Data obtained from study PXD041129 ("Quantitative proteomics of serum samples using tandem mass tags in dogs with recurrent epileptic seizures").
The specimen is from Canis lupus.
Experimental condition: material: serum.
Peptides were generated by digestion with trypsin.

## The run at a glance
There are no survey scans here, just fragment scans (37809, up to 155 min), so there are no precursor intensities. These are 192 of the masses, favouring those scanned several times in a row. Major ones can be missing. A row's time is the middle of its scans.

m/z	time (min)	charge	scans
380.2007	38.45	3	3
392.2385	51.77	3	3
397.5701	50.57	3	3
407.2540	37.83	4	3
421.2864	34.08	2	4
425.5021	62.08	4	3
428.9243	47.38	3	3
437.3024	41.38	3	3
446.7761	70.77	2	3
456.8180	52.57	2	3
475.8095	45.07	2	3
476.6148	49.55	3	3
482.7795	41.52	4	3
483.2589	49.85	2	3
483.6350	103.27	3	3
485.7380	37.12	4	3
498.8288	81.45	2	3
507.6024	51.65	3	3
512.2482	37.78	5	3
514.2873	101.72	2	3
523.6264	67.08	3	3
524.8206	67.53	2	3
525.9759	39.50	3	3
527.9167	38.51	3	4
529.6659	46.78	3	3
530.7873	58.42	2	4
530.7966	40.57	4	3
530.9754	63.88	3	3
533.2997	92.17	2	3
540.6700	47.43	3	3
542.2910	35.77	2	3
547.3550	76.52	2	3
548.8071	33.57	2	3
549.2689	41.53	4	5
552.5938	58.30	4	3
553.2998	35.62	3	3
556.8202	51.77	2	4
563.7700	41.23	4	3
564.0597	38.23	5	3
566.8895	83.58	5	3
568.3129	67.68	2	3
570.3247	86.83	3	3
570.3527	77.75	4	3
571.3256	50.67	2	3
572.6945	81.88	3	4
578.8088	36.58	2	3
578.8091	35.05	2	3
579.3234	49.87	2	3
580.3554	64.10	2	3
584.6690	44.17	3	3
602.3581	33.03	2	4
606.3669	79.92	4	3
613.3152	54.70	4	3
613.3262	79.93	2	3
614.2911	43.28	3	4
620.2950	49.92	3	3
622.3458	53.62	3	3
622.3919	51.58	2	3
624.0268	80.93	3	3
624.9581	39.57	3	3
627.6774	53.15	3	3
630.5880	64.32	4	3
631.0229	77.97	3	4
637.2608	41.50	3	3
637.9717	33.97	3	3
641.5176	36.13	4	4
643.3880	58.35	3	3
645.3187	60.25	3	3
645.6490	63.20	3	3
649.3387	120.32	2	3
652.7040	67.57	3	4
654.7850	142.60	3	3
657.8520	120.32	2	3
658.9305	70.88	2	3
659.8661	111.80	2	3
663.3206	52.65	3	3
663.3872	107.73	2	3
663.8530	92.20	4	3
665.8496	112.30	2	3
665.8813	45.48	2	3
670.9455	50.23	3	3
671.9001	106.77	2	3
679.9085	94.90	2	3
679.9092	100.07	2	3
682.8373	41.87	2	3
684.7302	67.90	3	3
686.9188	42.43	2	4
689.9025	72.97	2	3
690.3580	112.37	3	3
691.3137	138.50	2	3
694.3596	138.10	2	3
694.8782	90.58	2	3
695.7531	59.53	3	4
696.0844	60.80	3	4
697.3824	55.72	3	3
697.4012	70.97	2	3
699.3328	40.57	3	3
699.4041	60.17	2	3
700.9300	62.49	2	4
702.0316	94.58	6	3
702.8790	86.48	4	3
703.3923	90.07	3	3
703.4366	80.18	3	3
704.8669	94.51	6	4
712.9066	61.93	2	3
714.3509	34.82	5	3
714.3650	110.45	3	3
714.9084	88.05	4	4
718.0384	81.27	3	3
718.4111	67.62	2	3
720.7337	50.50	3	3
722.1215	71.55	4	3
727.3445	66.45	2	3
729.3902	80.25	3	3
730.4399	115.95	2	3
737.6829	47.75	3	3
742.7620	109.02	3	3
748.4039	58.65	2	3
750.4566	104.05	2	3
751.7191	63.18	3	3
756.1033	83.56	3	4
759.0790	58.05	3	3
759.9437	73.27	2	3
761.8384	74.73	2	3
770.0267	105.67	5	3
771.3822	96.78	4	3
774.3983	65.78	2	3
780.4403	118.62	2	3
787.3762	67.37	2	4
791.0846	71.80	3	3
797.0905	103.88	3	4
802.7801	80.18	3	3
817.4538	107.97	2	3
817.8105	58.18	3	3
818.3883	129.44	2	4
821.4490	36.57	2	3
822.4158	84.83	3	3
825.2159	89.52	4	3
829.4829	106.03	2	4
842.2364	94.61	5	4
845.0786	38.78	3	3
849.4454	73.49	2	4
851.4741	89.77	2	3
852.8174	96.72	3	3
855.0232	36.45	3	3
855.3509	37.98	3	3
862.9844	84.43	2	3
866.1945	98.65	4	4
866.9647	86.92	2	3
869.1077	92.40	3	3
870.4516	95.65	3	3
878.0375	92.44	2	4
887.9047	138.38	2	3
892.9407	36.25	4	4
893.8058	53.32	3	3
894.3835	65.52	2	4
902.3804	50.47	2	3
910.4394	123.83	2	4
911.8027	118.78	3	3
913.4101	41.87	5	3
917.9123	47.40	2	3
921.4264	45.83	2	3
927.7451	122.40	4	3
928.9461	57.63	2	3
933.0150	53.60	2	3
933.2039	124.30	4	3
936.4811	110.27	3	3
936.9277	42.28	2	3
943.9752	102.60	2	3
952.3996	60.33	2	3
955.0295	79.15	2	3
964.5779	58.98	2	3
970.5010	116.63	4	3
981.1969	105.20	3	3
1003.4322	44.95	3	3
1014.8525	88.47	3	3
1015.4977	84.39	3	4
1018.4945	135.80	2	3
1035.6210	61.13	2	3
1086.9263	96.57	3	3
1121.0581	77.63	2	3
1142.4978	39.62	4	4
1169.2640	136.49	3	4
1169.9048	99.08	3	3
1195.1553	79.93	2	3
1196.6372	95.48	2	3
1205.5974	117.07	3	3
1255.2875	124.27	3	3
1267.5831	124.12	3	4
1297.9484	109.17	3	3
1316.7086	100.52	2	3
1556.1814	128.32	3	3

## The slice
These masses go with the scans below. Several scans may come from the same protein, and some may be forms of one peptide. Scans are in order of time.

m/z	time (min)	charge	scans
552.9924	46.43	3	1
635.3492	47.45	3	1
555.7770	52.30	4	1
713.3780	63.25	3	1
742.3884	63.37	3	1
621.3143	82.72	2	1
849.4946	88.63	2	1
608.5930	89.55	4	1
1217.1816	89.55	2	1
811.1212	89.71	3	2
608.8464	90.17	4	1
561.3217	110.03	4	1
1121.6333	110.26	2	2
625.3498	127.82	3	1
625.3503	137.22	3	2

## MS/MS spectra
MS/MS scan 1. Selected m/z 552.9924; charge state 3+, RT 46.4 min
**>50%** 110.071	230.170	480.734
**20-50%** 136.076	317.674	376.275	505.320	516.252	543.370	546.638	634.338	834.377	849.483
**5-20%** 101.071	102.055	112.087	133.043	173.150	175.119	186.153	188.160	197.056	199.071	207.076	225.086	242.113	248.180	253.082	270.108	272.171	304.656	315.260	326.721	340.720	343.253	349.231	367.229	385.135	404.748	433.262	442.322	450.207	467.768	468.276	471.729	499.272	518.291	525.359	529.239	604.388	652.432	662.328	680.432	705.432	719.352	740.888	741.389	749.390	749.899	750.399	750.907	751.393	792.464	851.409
Assignments: Q immonium = 101.07, E immonium = 102.06, H immonium = 110.07, tag ion = 230.17, a1 = 315.26, b4++ = 340.72, b1 = 343.25, y1 = 376.28, b5++ = 404.75, b6++ = 433.26, b2 = 442.32, b7-H2O++ = 467.77, y2 = 505.32, b8-H2O++ = 518.29, b3-H2O = 525.36, b3 = 543.37, y3 = 604.39, a4 = 652.43, b4 = 680.43, y4 = 705.43, y5 = 792.46, y6 = 849.48
Top hit: [TMT6plex]-LVTHQGSTVEK[TMT6plex]
Probability correct: 99%

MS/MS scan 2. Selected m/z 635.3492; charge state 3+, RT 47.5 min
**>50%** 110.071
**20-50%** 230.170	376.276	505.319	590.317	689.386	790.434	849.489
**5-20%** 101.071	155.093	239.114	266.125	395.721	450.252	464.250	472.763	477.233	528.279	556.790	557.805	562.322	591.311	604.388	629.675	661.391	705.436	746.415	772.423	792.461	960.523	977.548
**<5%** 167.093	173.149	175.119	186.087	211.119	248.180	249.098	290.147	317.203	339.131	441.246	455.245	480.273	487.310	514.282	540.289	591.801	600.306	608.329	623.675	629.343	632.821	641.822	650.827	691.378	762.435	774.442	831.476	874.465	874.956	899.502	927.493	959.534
Against scan 1, the neutral mass is about 247.07 Da heavier. The peaks in common include scan 1's y1, y2, y3, y4, y5 and y6. Shifted by that mass, divided by the ion's charge: scan 1's b1 to 590.32 (b3 here), b2 to 689.39 (b4 here), b3 to 790.43 (b5 here), b4 to 927.49 (b6 here), b4++ to 464.25 (b6++ here).
Assignments: Q immonium = 101.07, H immonium = 110.07, int. QG = 186.09, int. TH-CO = 211.12, tag ion = 230.17, int. TH = 239.11, int. HQ = 266.13, b1 = 317.20, y1 = 376.28, b6-H2O++ = 455.25, b6++ = 464.25, b2 = 477.23, y7-H2O++ = 480.27, y2-H2O = 487.31, y2 = 505.32, b7++ = 528.28, b8++ = 556.79, y8++ = 557.81, a3 = 562.32, b3 = 590.32, b9++ = 600.31, y3 = 604.39, y9++ = 608.33, parent-H2O+++ = 629.34, parent-NH3+++ = 629.68, b10-H2O++ = 641.82, b10++ = 650.83, a4 = 661.39, b4 = 689.39, y4 = 705.44, a5 = 762.44, b5-H2O = 772.42, b5 = 790.43, y5 = 792.46, y6-H2O = 831.48, y6 = 849.49, a6 = 899.50, b6 = 927.49, y7-H2O = 959.53, y7-NH3 = 960.52, y7 = 977.55
Top hit: [TMT6plex]-SC[Carbamidomethyl]LVTHQGSTVEK[TMT6plex]
Probability correct: 99%

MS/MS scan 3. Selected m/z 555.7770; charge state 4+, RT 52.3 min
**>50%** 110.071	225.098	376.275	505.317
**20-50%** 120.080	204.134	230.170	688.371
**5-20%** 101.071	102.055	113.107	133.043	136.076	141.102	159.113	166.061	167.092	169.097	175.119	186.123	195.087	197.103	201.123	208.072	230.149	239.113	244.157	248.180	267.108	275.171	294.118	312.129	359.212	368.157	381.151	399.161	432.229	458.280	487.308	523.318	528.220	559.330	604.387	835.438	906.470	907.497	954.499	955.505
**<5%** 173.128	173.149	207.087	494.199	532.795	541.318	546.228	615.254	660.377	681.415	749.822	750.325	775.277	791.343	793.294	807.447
Compared with scan 2, the neutral mass is about 316.05 Da heavier. Shared peaks include that scan's y1, y2 and y3. Moved by the same mass: that scan's b2 to 793.29 (b7 here).
Assignments: Q immonium = 101.07, E immonium = 102.06, H immonium = 110.07, F immonium = 120.08, C(cam) immonium = 133.04, int. VT-CO = 173.13, a2 = 197.10, int. VT = 201.12, b2-H2O = 207.09, b2 = 225.10, tag ion = 230.17, int. TH = 239.11, y2-H2O++ = 244.16, b3-H2O = 294.12, b3 = 312.13, y1 = 376.28, b4-H2O = 381.15, b4 = 399.16, y2-H2O = 487.31, y2 = 505.32, b5-H2O = 528.22, b5 = 546.23, y3 = 604.39, b6-H2O = 615.25, b14-NH3++ = 749.82, b14-NH3++ isotope = 750.33, b7-H2O = 775.28, b7 = 793.29
Top hit: SHSSFSC[Carbamidomethyl]LVTHQGSTVEK[TMT6plex]
Probability correct: 90%

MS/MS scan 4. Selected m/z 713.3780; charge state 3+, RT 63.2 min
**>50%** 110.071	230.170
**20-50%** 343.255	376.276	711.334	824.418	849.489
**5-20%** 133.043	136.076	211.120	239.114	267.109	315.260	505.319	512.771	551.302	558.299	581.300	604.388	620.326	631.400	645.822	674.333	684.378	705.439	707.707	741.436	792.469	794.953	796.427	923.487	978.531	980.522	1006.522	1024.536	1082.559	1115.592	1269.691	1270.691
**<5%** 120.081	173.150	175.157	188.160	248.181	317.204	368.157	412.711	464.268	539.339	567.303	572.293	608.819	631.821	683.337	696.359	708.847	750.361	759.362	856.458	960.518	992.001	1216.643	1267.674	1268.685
Against scan 3, the neutral mass is about 81.97 Da lighter. The peaks in common include scan 3's y1, y2 and y3. Moved by the same mass: that scan's b4 to 317.20 (b1 here), b5 to 464.27 (b2 here), b7 to 711.33 (b4 here).
Assignments: H immonium = 110.07, F immonium = 120.08, C(cam) immonium = 133.04, int. TH-CO = 211.12, tag ion = 230.17, int. TH = 239.11, b1 = 317.20, y1 = 376.28, b2 = 464.27, y2 = 505.32, b3 = 551.30, b8-H2O++ = 572.29, b8++ = 581.30, y3 = 604.39, a4 = 683.34, y4 = 705.44, parent-NH3+++ = 707.71, b11-NH3++ = 708.85, b4 = 711.33, b12-NH3++ = 759.36, y5 = 792.47, a5 = 796.43, b5 = 824.42, y6 = 849.49, b6 = 923.49, y7-NH3 = 960.52, b7-H2O = 1006.52, b7 = 1024.54
Top hit: [TMT6plex]-SFSC[Carbamidomethyl]LVTHQGSTVEK[TMT6plex]
Probability correct: 90%

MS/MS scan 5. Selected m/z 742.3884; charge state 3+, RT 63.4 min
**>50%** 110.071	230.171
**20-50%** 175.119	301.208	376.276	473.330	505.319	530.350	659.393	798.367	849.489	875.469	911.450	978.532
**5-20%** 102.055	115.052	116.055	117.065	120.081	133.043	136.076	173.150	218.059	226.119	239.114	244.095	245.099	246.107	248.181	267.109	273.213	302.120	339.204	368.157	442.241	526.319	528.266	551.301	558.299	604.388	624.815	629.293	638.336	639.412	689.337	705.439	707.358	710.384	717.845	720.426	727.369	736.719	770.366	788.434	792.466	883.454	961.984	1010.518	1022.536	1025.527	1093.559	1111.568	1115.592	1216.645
Against scan 3, this peptide measures about 5.06 Da heavier. The peaks in common include that scan's y1, y2 and y3. Shifted by that mass: scan 3's b5 to 551.30 (b3 here), b7 to 798.37 (b5 here).
Assignments: E immonium = 102.06, H immonium = 110.07, F immonium = 120.08, C(cam) immonium = 133.04, tag ion = 230.17, int. GST = 246.11, y1 = 376.28, y2 = 505.32, b3 = 551.30, y3 = 604.39, b9++ = 624.82, b4 = 638.34, y4 = 705.44, parent-NH3+++ = 736.72, a5 = 770.37, y5 = 792.47, b5 = 798.37, y6 = 849.49, a6 = 883.45, b6 = 911.45, b7 = 1010.52, b8-H2O = 1093.56, b8 = 1111.57
Top hit: [TMT6plex]-SSFSC[Carbamidomethyl]LVTHQGSTVEK[TMT6plex]
Probability correct: 90%

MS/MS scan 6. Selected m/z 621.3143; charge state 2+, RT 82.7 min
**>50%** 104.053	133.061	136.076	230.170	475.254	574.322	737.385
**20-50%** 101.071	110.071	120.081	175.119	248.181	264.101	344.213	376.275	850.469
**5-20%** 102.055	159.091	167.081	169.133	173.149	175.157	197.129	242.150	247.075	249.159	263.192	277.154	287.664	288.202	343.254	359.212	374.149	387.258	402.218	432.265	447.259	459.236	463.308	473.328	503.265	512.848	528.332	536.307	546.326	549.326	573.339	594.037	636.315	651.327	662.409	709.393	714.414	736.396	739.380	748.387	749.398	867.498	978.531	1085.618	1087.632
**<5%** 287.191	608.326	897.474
Assignments: Q immonium = 101.07, M immonium = 104.05, y1 = 133.06, Y immonium = 136.08, tag ion = 230.17, int. LQ = 242.15, y2-NH3 = 247.08, int. YL-CO = 249.16, y2 = 264.10, int. YL = 277.15, b1 = 344.21, y3-H2O = 374.15, a2 = 447.26, b2 = 475.25, a3 = 546.33, b3 = 574.32, a4 = 709.39, b4 = 737.39, b5 = 850.47, b6 = 978.53
Top hit: [TMT6plex]-NMVYLQMN
Probability correct: 99%

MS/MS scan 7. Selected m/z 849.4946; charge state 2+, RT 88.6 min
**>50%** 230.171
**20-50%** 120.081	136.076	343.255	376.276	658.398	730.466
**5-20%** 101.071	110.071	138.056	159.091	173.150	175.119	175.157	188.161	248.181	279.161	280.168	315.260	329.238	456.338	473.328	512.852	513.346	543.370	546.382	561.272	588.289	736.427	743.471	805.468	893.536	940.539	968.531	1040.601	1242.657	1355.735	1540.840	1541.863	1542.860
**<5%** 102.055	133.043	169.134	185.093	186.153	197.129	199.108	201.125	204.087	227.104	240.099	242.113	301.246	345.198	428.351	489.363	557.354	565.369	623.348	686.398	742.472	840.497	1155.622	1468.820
Assignments: F immonium = 120.08, Y immonium = 136.08, int. PS = 185.09, int. IS = 201.13, tag ion = 230.17, int. PSG = 242.11, a1 = 315.26, b1 = 343.26, y1 = 376.28, b2 = 456.34, y2 = 489.36, b3 = 543.37, y3 = 546.38, b4 = 658.40, y5 = 730.47, b5 = 805.47, parent-H2O++ = 840.50, y6 = 893.54, a6 = 940.54, b6 = 968.53, y7 = 1040.60, y8 = 1155.62, y9 = 1242.66, y10 = 1355.74
Top hit: [TMT6plex]-LISDFYPSGLK[TMT6plex]
Probability correct: 99%

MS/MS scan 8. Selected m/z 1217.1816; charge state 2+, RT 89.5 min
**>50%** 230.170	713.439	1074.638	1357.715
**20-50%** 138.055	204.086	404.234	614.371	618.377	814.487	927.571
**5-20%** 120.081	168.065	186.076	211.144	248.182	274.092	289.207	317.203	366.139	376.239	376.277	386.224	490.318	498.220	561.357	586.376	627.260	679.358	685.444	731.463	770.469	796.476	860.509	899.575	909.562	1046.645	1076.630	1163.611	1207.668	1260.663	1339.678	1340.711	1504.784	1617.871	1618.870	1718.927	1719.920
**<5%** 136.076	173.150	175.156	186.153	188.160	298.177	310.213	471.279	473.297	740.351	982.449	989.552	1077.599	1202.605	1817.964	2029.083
Assignments: F immonium = 120.08, int. PL = 211.14, tag ion = 230.17, a1 = 289.21, int. SPL = 298.18, int. PLV = 310.21, b1 = 317.20, a2 = 376.24, y1 = 376.28, b2-H2O = 386.22, b2 = 404.23, a3 = 473.30, y2 = 490.32, int. PPSSE = 498.22, y3 = 561.36, a4 = 586.38, b4 = 614.37, y4 = 618.38, int. PPSSEE = 627.26, y11++ = 679.36, a5 = 685.44, b5 = 713.44, y5 = 731.46, b6-H2O = 796.48, b6 = 814.49, y6 = 860.51, a7 = 899.58, b7-H2O = 909.56, b7 = 927.57, y7 = 989.55, a8 = 1046.65, b8 = 1074.64, y9 = 1163.61, parent-NH3++ = 1207.67, y10 = 1260.66, y11 = 1357.72, y12 = 1504.78, y13 = 1617.87, y13 isotope = 1618.87, y14 = 1718.93, y14 isotope = 1719.92
Top hit: [TMT6plex]-SSPLVTLFPPSSEELGANK[TMT6plex] isolated at M+2
Probability correct: 99%

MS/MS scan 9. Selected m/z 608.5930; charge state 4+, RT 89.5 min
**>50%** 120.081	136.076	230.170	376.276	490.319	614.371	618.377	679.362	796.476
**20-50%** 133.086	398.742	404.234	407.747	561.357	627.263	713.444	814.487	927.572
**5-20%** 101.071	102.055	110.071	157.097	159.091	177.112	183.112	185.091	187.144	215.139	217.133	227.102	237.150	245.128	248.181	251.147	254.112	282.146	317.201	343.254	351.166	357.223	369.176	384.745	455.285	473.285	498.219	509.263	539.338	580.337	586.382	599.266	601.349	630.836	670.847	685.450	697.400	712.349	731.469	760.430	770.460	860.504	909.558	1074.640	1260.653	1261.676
Assignments: E immonium = 102.06, F immonium = 120.08, int. SP-CO = 157.10, int. SP = 185.09, int. TL-CO = 187.14, int. TL = 215.14, int. FP-CO = 217.13, tag ion = 230.17, y2-NH3++ = 237.15, int. FP = 245.13, int. PPS = 282.15, b1 = 317.20, int. PPSS = 369.18, y1 = 376.28, b2 = 404.23, y2 = 490.32, int. PPSSE = 498.22, y3 = 561.36, y4-NH3 = 601.35, b4 = 614.37, y4 = 618.38, int. PPSSEE = 627.26, y10++ = 630.84, y11-NH3++ = 670.85, y11++ = 679.36, a5 = 685.45, b5 = 713.44, b6-H2O = 796.48, b6 = 814.49, y6 = 860.50, b7-H2O = 909.56, b7 = 927.57, b8 = 1074.64, y10 = 1260.65
Top hit: [TMT6plex]-SSPLVTLFPPSSEELGANK[TMT6plex]
Probability correct: 99%

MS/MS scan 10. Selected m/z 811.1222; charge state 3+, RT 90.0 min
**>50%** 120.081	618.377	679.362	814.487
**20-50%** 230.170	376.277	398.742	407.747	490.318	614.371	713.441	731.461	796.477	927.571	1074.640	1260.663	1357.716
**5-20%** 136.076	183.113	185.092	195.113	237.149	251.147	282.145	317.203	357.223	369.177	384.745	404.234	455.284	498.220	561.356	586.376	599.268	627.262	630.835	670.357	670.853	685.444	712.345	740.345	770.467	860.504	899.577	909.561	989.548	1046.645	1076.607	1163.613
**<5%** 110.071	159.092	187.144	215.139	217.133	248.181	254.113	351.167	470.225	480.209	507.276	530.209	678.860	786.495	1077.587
Same neutral mass as scan 9, at another charge and at about the same time. Shared peaks include scan 9's y1, y2, y3, y4, y6, y10, y10++ and y11++.
Assignments: F immonium = 120.08, int. SP = 185.09, int. TL-CO = 187.14, int. PP = 195.11, int. TL = 215.14, tag ion = 230.17, y2-NH3++ = 237.15, int. PPS = 282.15, b1 = 317.20, int. PPSS = 369.18, y1 = 376.28, b2 = 404.23, y2 = 490.32, int. PPSSE = 498.22, int. PSSEE = 530.21, y3 = 561.36, a4 = 586.38, b4 = 614.37, y4 = 618.38, int. PPSSEE = 627.26, y10++ = 630.84, y11-H2O++ = 670.36, y11-NH3++ = 670.85, y11++ = 679.36, a5 = 685.44, b5 = 713.44, y5 = 731.46, a6 = 786.50, b6-H2O = 796.48, b6 = 814.49, y6 = 860.50, a7 = 899.58, b7-H2O = 909.56, b7 = 927.57, y7 = 989.55, a8 = 1046.65, b8 = 1074.64, y9 = 1163.61, y10 = 1260.66, y11 = 1357.72
Top hit: [TMT6plex]-SSPLVTLFPPSSEELGANK[TMT6plex]
Probability correct: 99%

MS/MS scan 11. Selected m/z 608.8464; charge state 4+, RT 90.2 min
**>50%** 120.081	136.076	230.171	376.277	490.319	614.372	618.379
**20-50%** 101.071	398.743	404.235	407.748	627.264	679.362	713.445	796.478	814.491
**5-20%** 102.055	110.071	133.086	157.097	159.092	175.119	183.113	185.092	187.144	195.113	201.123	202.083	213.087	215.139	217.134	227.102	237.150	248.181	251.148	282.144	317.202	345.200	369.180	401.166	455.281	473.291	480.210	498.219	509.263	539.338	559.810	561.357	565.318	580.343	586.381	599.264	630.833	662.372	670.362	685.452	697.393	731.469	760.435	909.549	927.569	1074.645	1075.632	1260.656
Assignments: E immonium = 102.06, F immonium = 120.08, int. SP-CO = 157.10, int. VT-H2O = 183.11, int. SP = 185.09, int. TL-CO = 187.14, int. PP = 195.11, int. VT = 201.12, int. TL = 215.14, tag ion = 230.17, y2-NH3++ = 237.15, int. PPS = 282.14, b1 = 317.20, int. PPSS = 369.18, y1 = 376.28, int. PSSE = 401.17, b2 = 404.24, a3 = 473.29, y2 = 490.32, int. PPSSE = 498.22, y3 = 561.36, a4 = 586.38, b4 = 614.37, y4 = 618.38, int. PPSSEE = 627.26, y10++ = 630.83, y11-H2O++ = 670.36, y11++ = 679.36, b5 = 713.45, y5 = 731.47, b6-H2O = 796.48, b6 = 814.49, b7 = 927.57, b8 = 1074.65, y10 = 1260.66
Top hit: [TMT6plex]-SSPLVTLFPPSSEELGANK[TMT6plex] isolated at M+1
Probability correct: 99%

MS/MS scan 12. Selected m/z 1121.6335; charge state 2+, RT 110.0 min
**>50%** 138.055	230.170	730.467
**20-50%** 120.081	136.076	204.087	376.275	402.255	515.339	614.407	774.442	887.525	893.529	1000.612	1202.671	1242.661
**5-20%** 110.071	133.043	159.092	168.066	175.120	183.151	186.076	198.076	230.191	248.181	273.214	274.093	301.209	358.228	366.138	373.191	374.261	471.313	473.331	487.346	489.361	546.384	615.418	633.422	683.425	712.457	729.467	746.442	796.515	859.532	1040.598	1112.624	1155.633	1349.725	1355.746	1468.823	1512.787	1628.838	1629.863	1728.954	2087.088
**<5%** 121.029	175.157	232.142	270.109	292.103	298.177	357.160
Relative to scan 7, the neutral mass is about 544.28 Da heavier. The peaks in common include that scan's y2, y3, y5, y6, y7, y8, y9 and y10. Moved by the same mass: scan 7's b1 to 887.53 (b6 here), b2 to 1000.61 (b7 here), b4 to 1202.67 (b9 here), b5 to 1349.73 (b10 here), b6 to 1512.79 (b11 here).
Assignments: F immonium = 120.08, C(cam) immonium = 133.04, Y immonium = 136.08, tag ion = 230.17, a1 = 273.21, b1 = 301.21, int. LVC[Carbamidomethyl] = 373.19, a2 = 374.26, y1 = 376.28, b2 = 402.26, a3 = 487.35, y2 = 489.36, b3 = 515.34, y3 = 546.38, b4 = 614.41, y4 = 633.42, y5-H2O = 712.46, y5 = 730.47, a5 = 746.44, b5 = 774.44, a6 = 859.53, b6 = 887.53, y6 = 893.53, b7 = 1000.61, y7 = 1040.60, parent-H2O++ = 1112.62, y8 = 1155.63, b9 = 1202.67, y9 = 1242.66, b10 = 1349.73, y10 = 1355.75, y11 = 1468.82, b11 = 1512.79, y12 = 1628.84
Top hit: [TMT6plex]-ATLVC[Carbamidomethyl]LISDFYPSGLK[TMT6plex]
Probability correct: 99%

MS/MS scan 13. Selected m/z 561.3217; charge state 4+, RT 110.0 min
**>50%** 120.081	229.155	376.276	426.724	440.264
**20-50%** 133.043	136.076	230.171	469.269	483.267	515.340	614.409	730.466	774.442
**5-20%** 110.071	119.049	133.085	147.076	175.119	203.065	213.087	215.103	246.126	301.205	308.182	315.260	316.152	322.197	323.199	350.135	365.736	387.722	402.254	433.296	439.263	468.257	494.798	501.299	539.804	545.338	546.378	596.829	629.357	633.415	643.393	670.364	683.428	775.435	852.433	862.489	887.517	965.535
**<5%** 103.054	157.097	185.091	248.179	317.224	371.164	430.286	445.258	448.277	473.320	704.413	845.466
The same neutral mass as scan 12, in a different charge state and at about the same time. Recurring here: scan 12's b3, b4, b5, b6, y1, y3, y4 and y5.
Assignments: F immonium = 120.08, C(cam) immonium = 133.04, Y immonium = 136.08, tag ion = 230.17, b1 = 301.21, int. ISD = 316.15, int. SDF = 350.14, y5++ = 365.74, y1 = 376.28, b2 = 402.25, b3 = 515.34, y3 = 546.38, b4 = 614.41, y4 = 633.42, y5 = 730.47, b5 = 774.44, b6 = 887.52
Top hit: [TMT6plex]-ATLVC[Carbamidomethyl]LISDFYPSGLK[TMT6plex]
Probability correct: 99%

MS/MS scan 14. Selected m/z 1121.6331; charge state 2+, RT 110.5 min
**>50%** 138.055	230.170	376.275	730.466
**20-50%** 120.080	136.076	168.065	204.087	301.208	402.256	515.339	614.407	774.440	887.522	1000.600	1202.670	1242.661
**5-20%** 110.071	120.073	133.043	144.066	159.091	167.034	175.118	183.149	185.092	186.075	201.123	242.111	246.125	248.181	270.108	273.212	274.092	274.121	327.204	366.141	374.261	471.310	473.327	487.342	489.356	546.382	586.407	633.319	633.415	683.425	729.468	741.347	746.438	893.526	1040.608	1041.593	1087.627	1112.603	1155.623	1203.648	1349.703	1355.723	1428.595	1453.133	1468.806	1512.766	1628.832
Same precursor as scan 12. The peaks in common include that scan's y5, y6, y7, y8, y9, y10, y11 and y12.
Assignments: F immonium = 120.08, C(cam) immonium = 133.04, Y immonium = 136.08, int. PS = 185.09, int. IS = 201.12, tag ion = 230.17, int. C[Carbamidomethyl]L-CO = 246.13, a1 = 273.21, int. C[Carbamidomethyl]L = 274.12, b1 = 301.21, a2 = 374.26, y1 = 376.28, b2 = 402.26, a3 = 487.34, y2 = 489.36, b3 = 515.34, y3 = 546.38, b4 = 614.41, y4 = 633.42, y5 = 730.47, a5 = 746.44, b5 = 774.44, b6 = 887.52, y6 = 893.53, b7 = 1000.60, y7 = 1040.61, b8 = 1087.63, y8 = 1155.62, b9 = 1202.67, y9 = 1242.66, y10 = 1355.72, y11 = 1468.81, y12 = 1628.83
Top hit: [TMT6plex]-ATLVC[Carbamidomethyl]LISDFYPSGLK[TMT6plex]
Probability correct: 99%

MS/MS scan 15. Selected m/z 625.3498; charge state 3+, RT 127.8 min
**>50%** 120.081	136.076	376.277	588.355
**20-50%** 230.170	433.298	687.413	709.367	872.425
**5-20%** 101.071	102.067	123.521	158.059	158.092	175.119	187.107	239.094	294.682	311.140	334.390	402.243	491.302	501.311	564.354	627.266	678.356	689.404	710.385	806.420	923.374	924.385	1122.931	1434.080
Assignments: Y immonium = 136.08, tag ion = 230.17, y3++ = 294.68, y1 = 376.28, y2 = 491.30, y3 = 588.36, y4 = 689.40, b5 = 709.37, b6 = 872.43
Top hit: [TMT6plex]-YAASSYLSLTPDK[TMT6plex]
Probability correct: 85%

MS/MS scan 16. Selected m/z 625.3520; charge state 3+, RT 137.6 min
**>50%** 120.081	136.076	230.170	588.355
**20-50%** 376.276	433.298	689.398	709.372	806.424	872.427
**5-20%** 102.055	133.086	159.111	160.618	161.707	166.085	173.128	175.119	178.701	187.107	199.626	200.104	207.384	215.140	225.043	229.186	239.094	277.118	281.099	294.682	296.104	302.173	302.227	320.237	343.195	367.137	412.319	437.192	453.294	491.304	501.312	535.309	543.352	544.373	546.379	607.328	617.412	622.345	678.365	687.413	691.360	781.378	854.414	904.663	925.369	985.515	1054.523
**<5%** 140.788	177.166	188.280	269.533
The same precursor as scan 15, but 10 min later. Recurring here: scan 15's b5, b6, y1, y2, y3, y3++ and y4.
Assignments: Y immonium = 136.08, int. LT = 215.14, tag ion = 230.17, y3++ = 294.68, int. SLT = 302.17, y1 = 376.28, y2 = 491.30, b3 = 535.31, y3 = 588.36, b4 = 622.35, y4 = 689.40, b5-H2O = 691.36, b5 = 709.37, b6-H2O = 854.41, b6 = 872.43, b7 = 985.52
Top hit: [TMT6plex]-YAASSYLSLTPDK[TMT6plex]
Probability correct: 85%

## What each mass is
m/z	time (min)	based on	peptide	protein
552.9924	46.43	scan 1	[TMT6plex]-LVTHQGSTVEK[TMT6plex]	Ig-like domain-containing protein (A0A8C0RQD0)
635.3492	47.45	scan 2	[TMT6plex]-SC[Carbamidomethyl]LVTHQGSTVEK[TMT6plex]	Ig-like domain-containing protein (A0A8C0RQD0)
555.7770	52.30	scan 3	SHSSFSC[Carbamidomethyl]LVTHQGSTVEK[TMT6plex]	Ig-like domain-containing protein (A0A8C0RQD0)
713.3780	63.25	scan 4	[TMT6plex]-SFSC[Carbamidomethyl]LVTHQGSTVEK[TMT6plex]	Ig-like domain-containing protein (A0A8C0RQD0)
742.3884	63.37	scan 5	[TMT6plex]-SSFSC[Carbamidomethyl]LVTHQGSTVEK[TMT6plex]	Ig-like domain-containing protein (A0A8C0RQD0)
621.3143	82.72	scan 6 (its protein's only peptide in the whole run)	[TMT6plex]-NMVYLQMN	Immunoglobulin V-set domain-containing protein (A0A8C0NF70) (rests on one peptide)
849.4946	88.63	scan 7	[TMT6plex]-LISDFYPSGLK[TMT6plex]	Ig-like domain-containing protein (A0A8C0RQD0)
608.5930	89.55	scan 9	[TMT6plex]-SSPLVTLFPPSSEELGANK[TMT6plex]	Ig-like domain-containing protein (A0A8C0RQD0)
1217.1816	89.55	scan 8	[TMT6plex]-SSPLVTLFPPSSEELGANK[TMT6plex] isolated at M+2	Ig-like domain-containing protein (A0A8C0RQD0)
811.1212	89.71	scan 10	[TMT6plex]-SSPLVTLFPPSSEELGANK[TMT6plex]	Ig-like domain-containing protein (A0A8C0RQD0)
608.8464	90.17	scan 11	[TMT6plex]-SSPLVTLFPPSSEELGANK[TMT6plex] isolated at M+1	Ig-like domain-containing protein (A0A8C0RQD0)
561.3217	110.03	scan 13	[TMT6plex]-ATLVC[Carbamidomethyl]LISDFYPSGLK[TMT6plex]	Ig-like domain-containing protein (A0A8C0RQD0)
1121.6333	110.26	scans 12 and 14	[TMT6plex]-ATLVC[Carbamidomethyl]LISDFYPSGLK[TMT6plex]	Ig-like domain-containing protein (A0A8C0RQD0)
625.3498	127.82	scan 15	[TMT6plex]-YAASSYLSLTPDK[TMT6plex]	Ig-like domain-containing protein (A0A8C0P0U2)
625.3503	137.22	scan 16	[TMT6plex]-YAASSYLSLTPDK[TMT6plex]	Ig-like domain-containing protein (A0A8C0P0U2)

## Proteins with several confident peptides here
- Scans 1, 2, 3, 4, 5, 7, 8, 9, 10, 11, 12, 13 and 14: 8 peptides of Ig-like domain-containing protein (A0A8C0RQD0). These scans cover residues 140-174 and 216-233 of its 241 residues.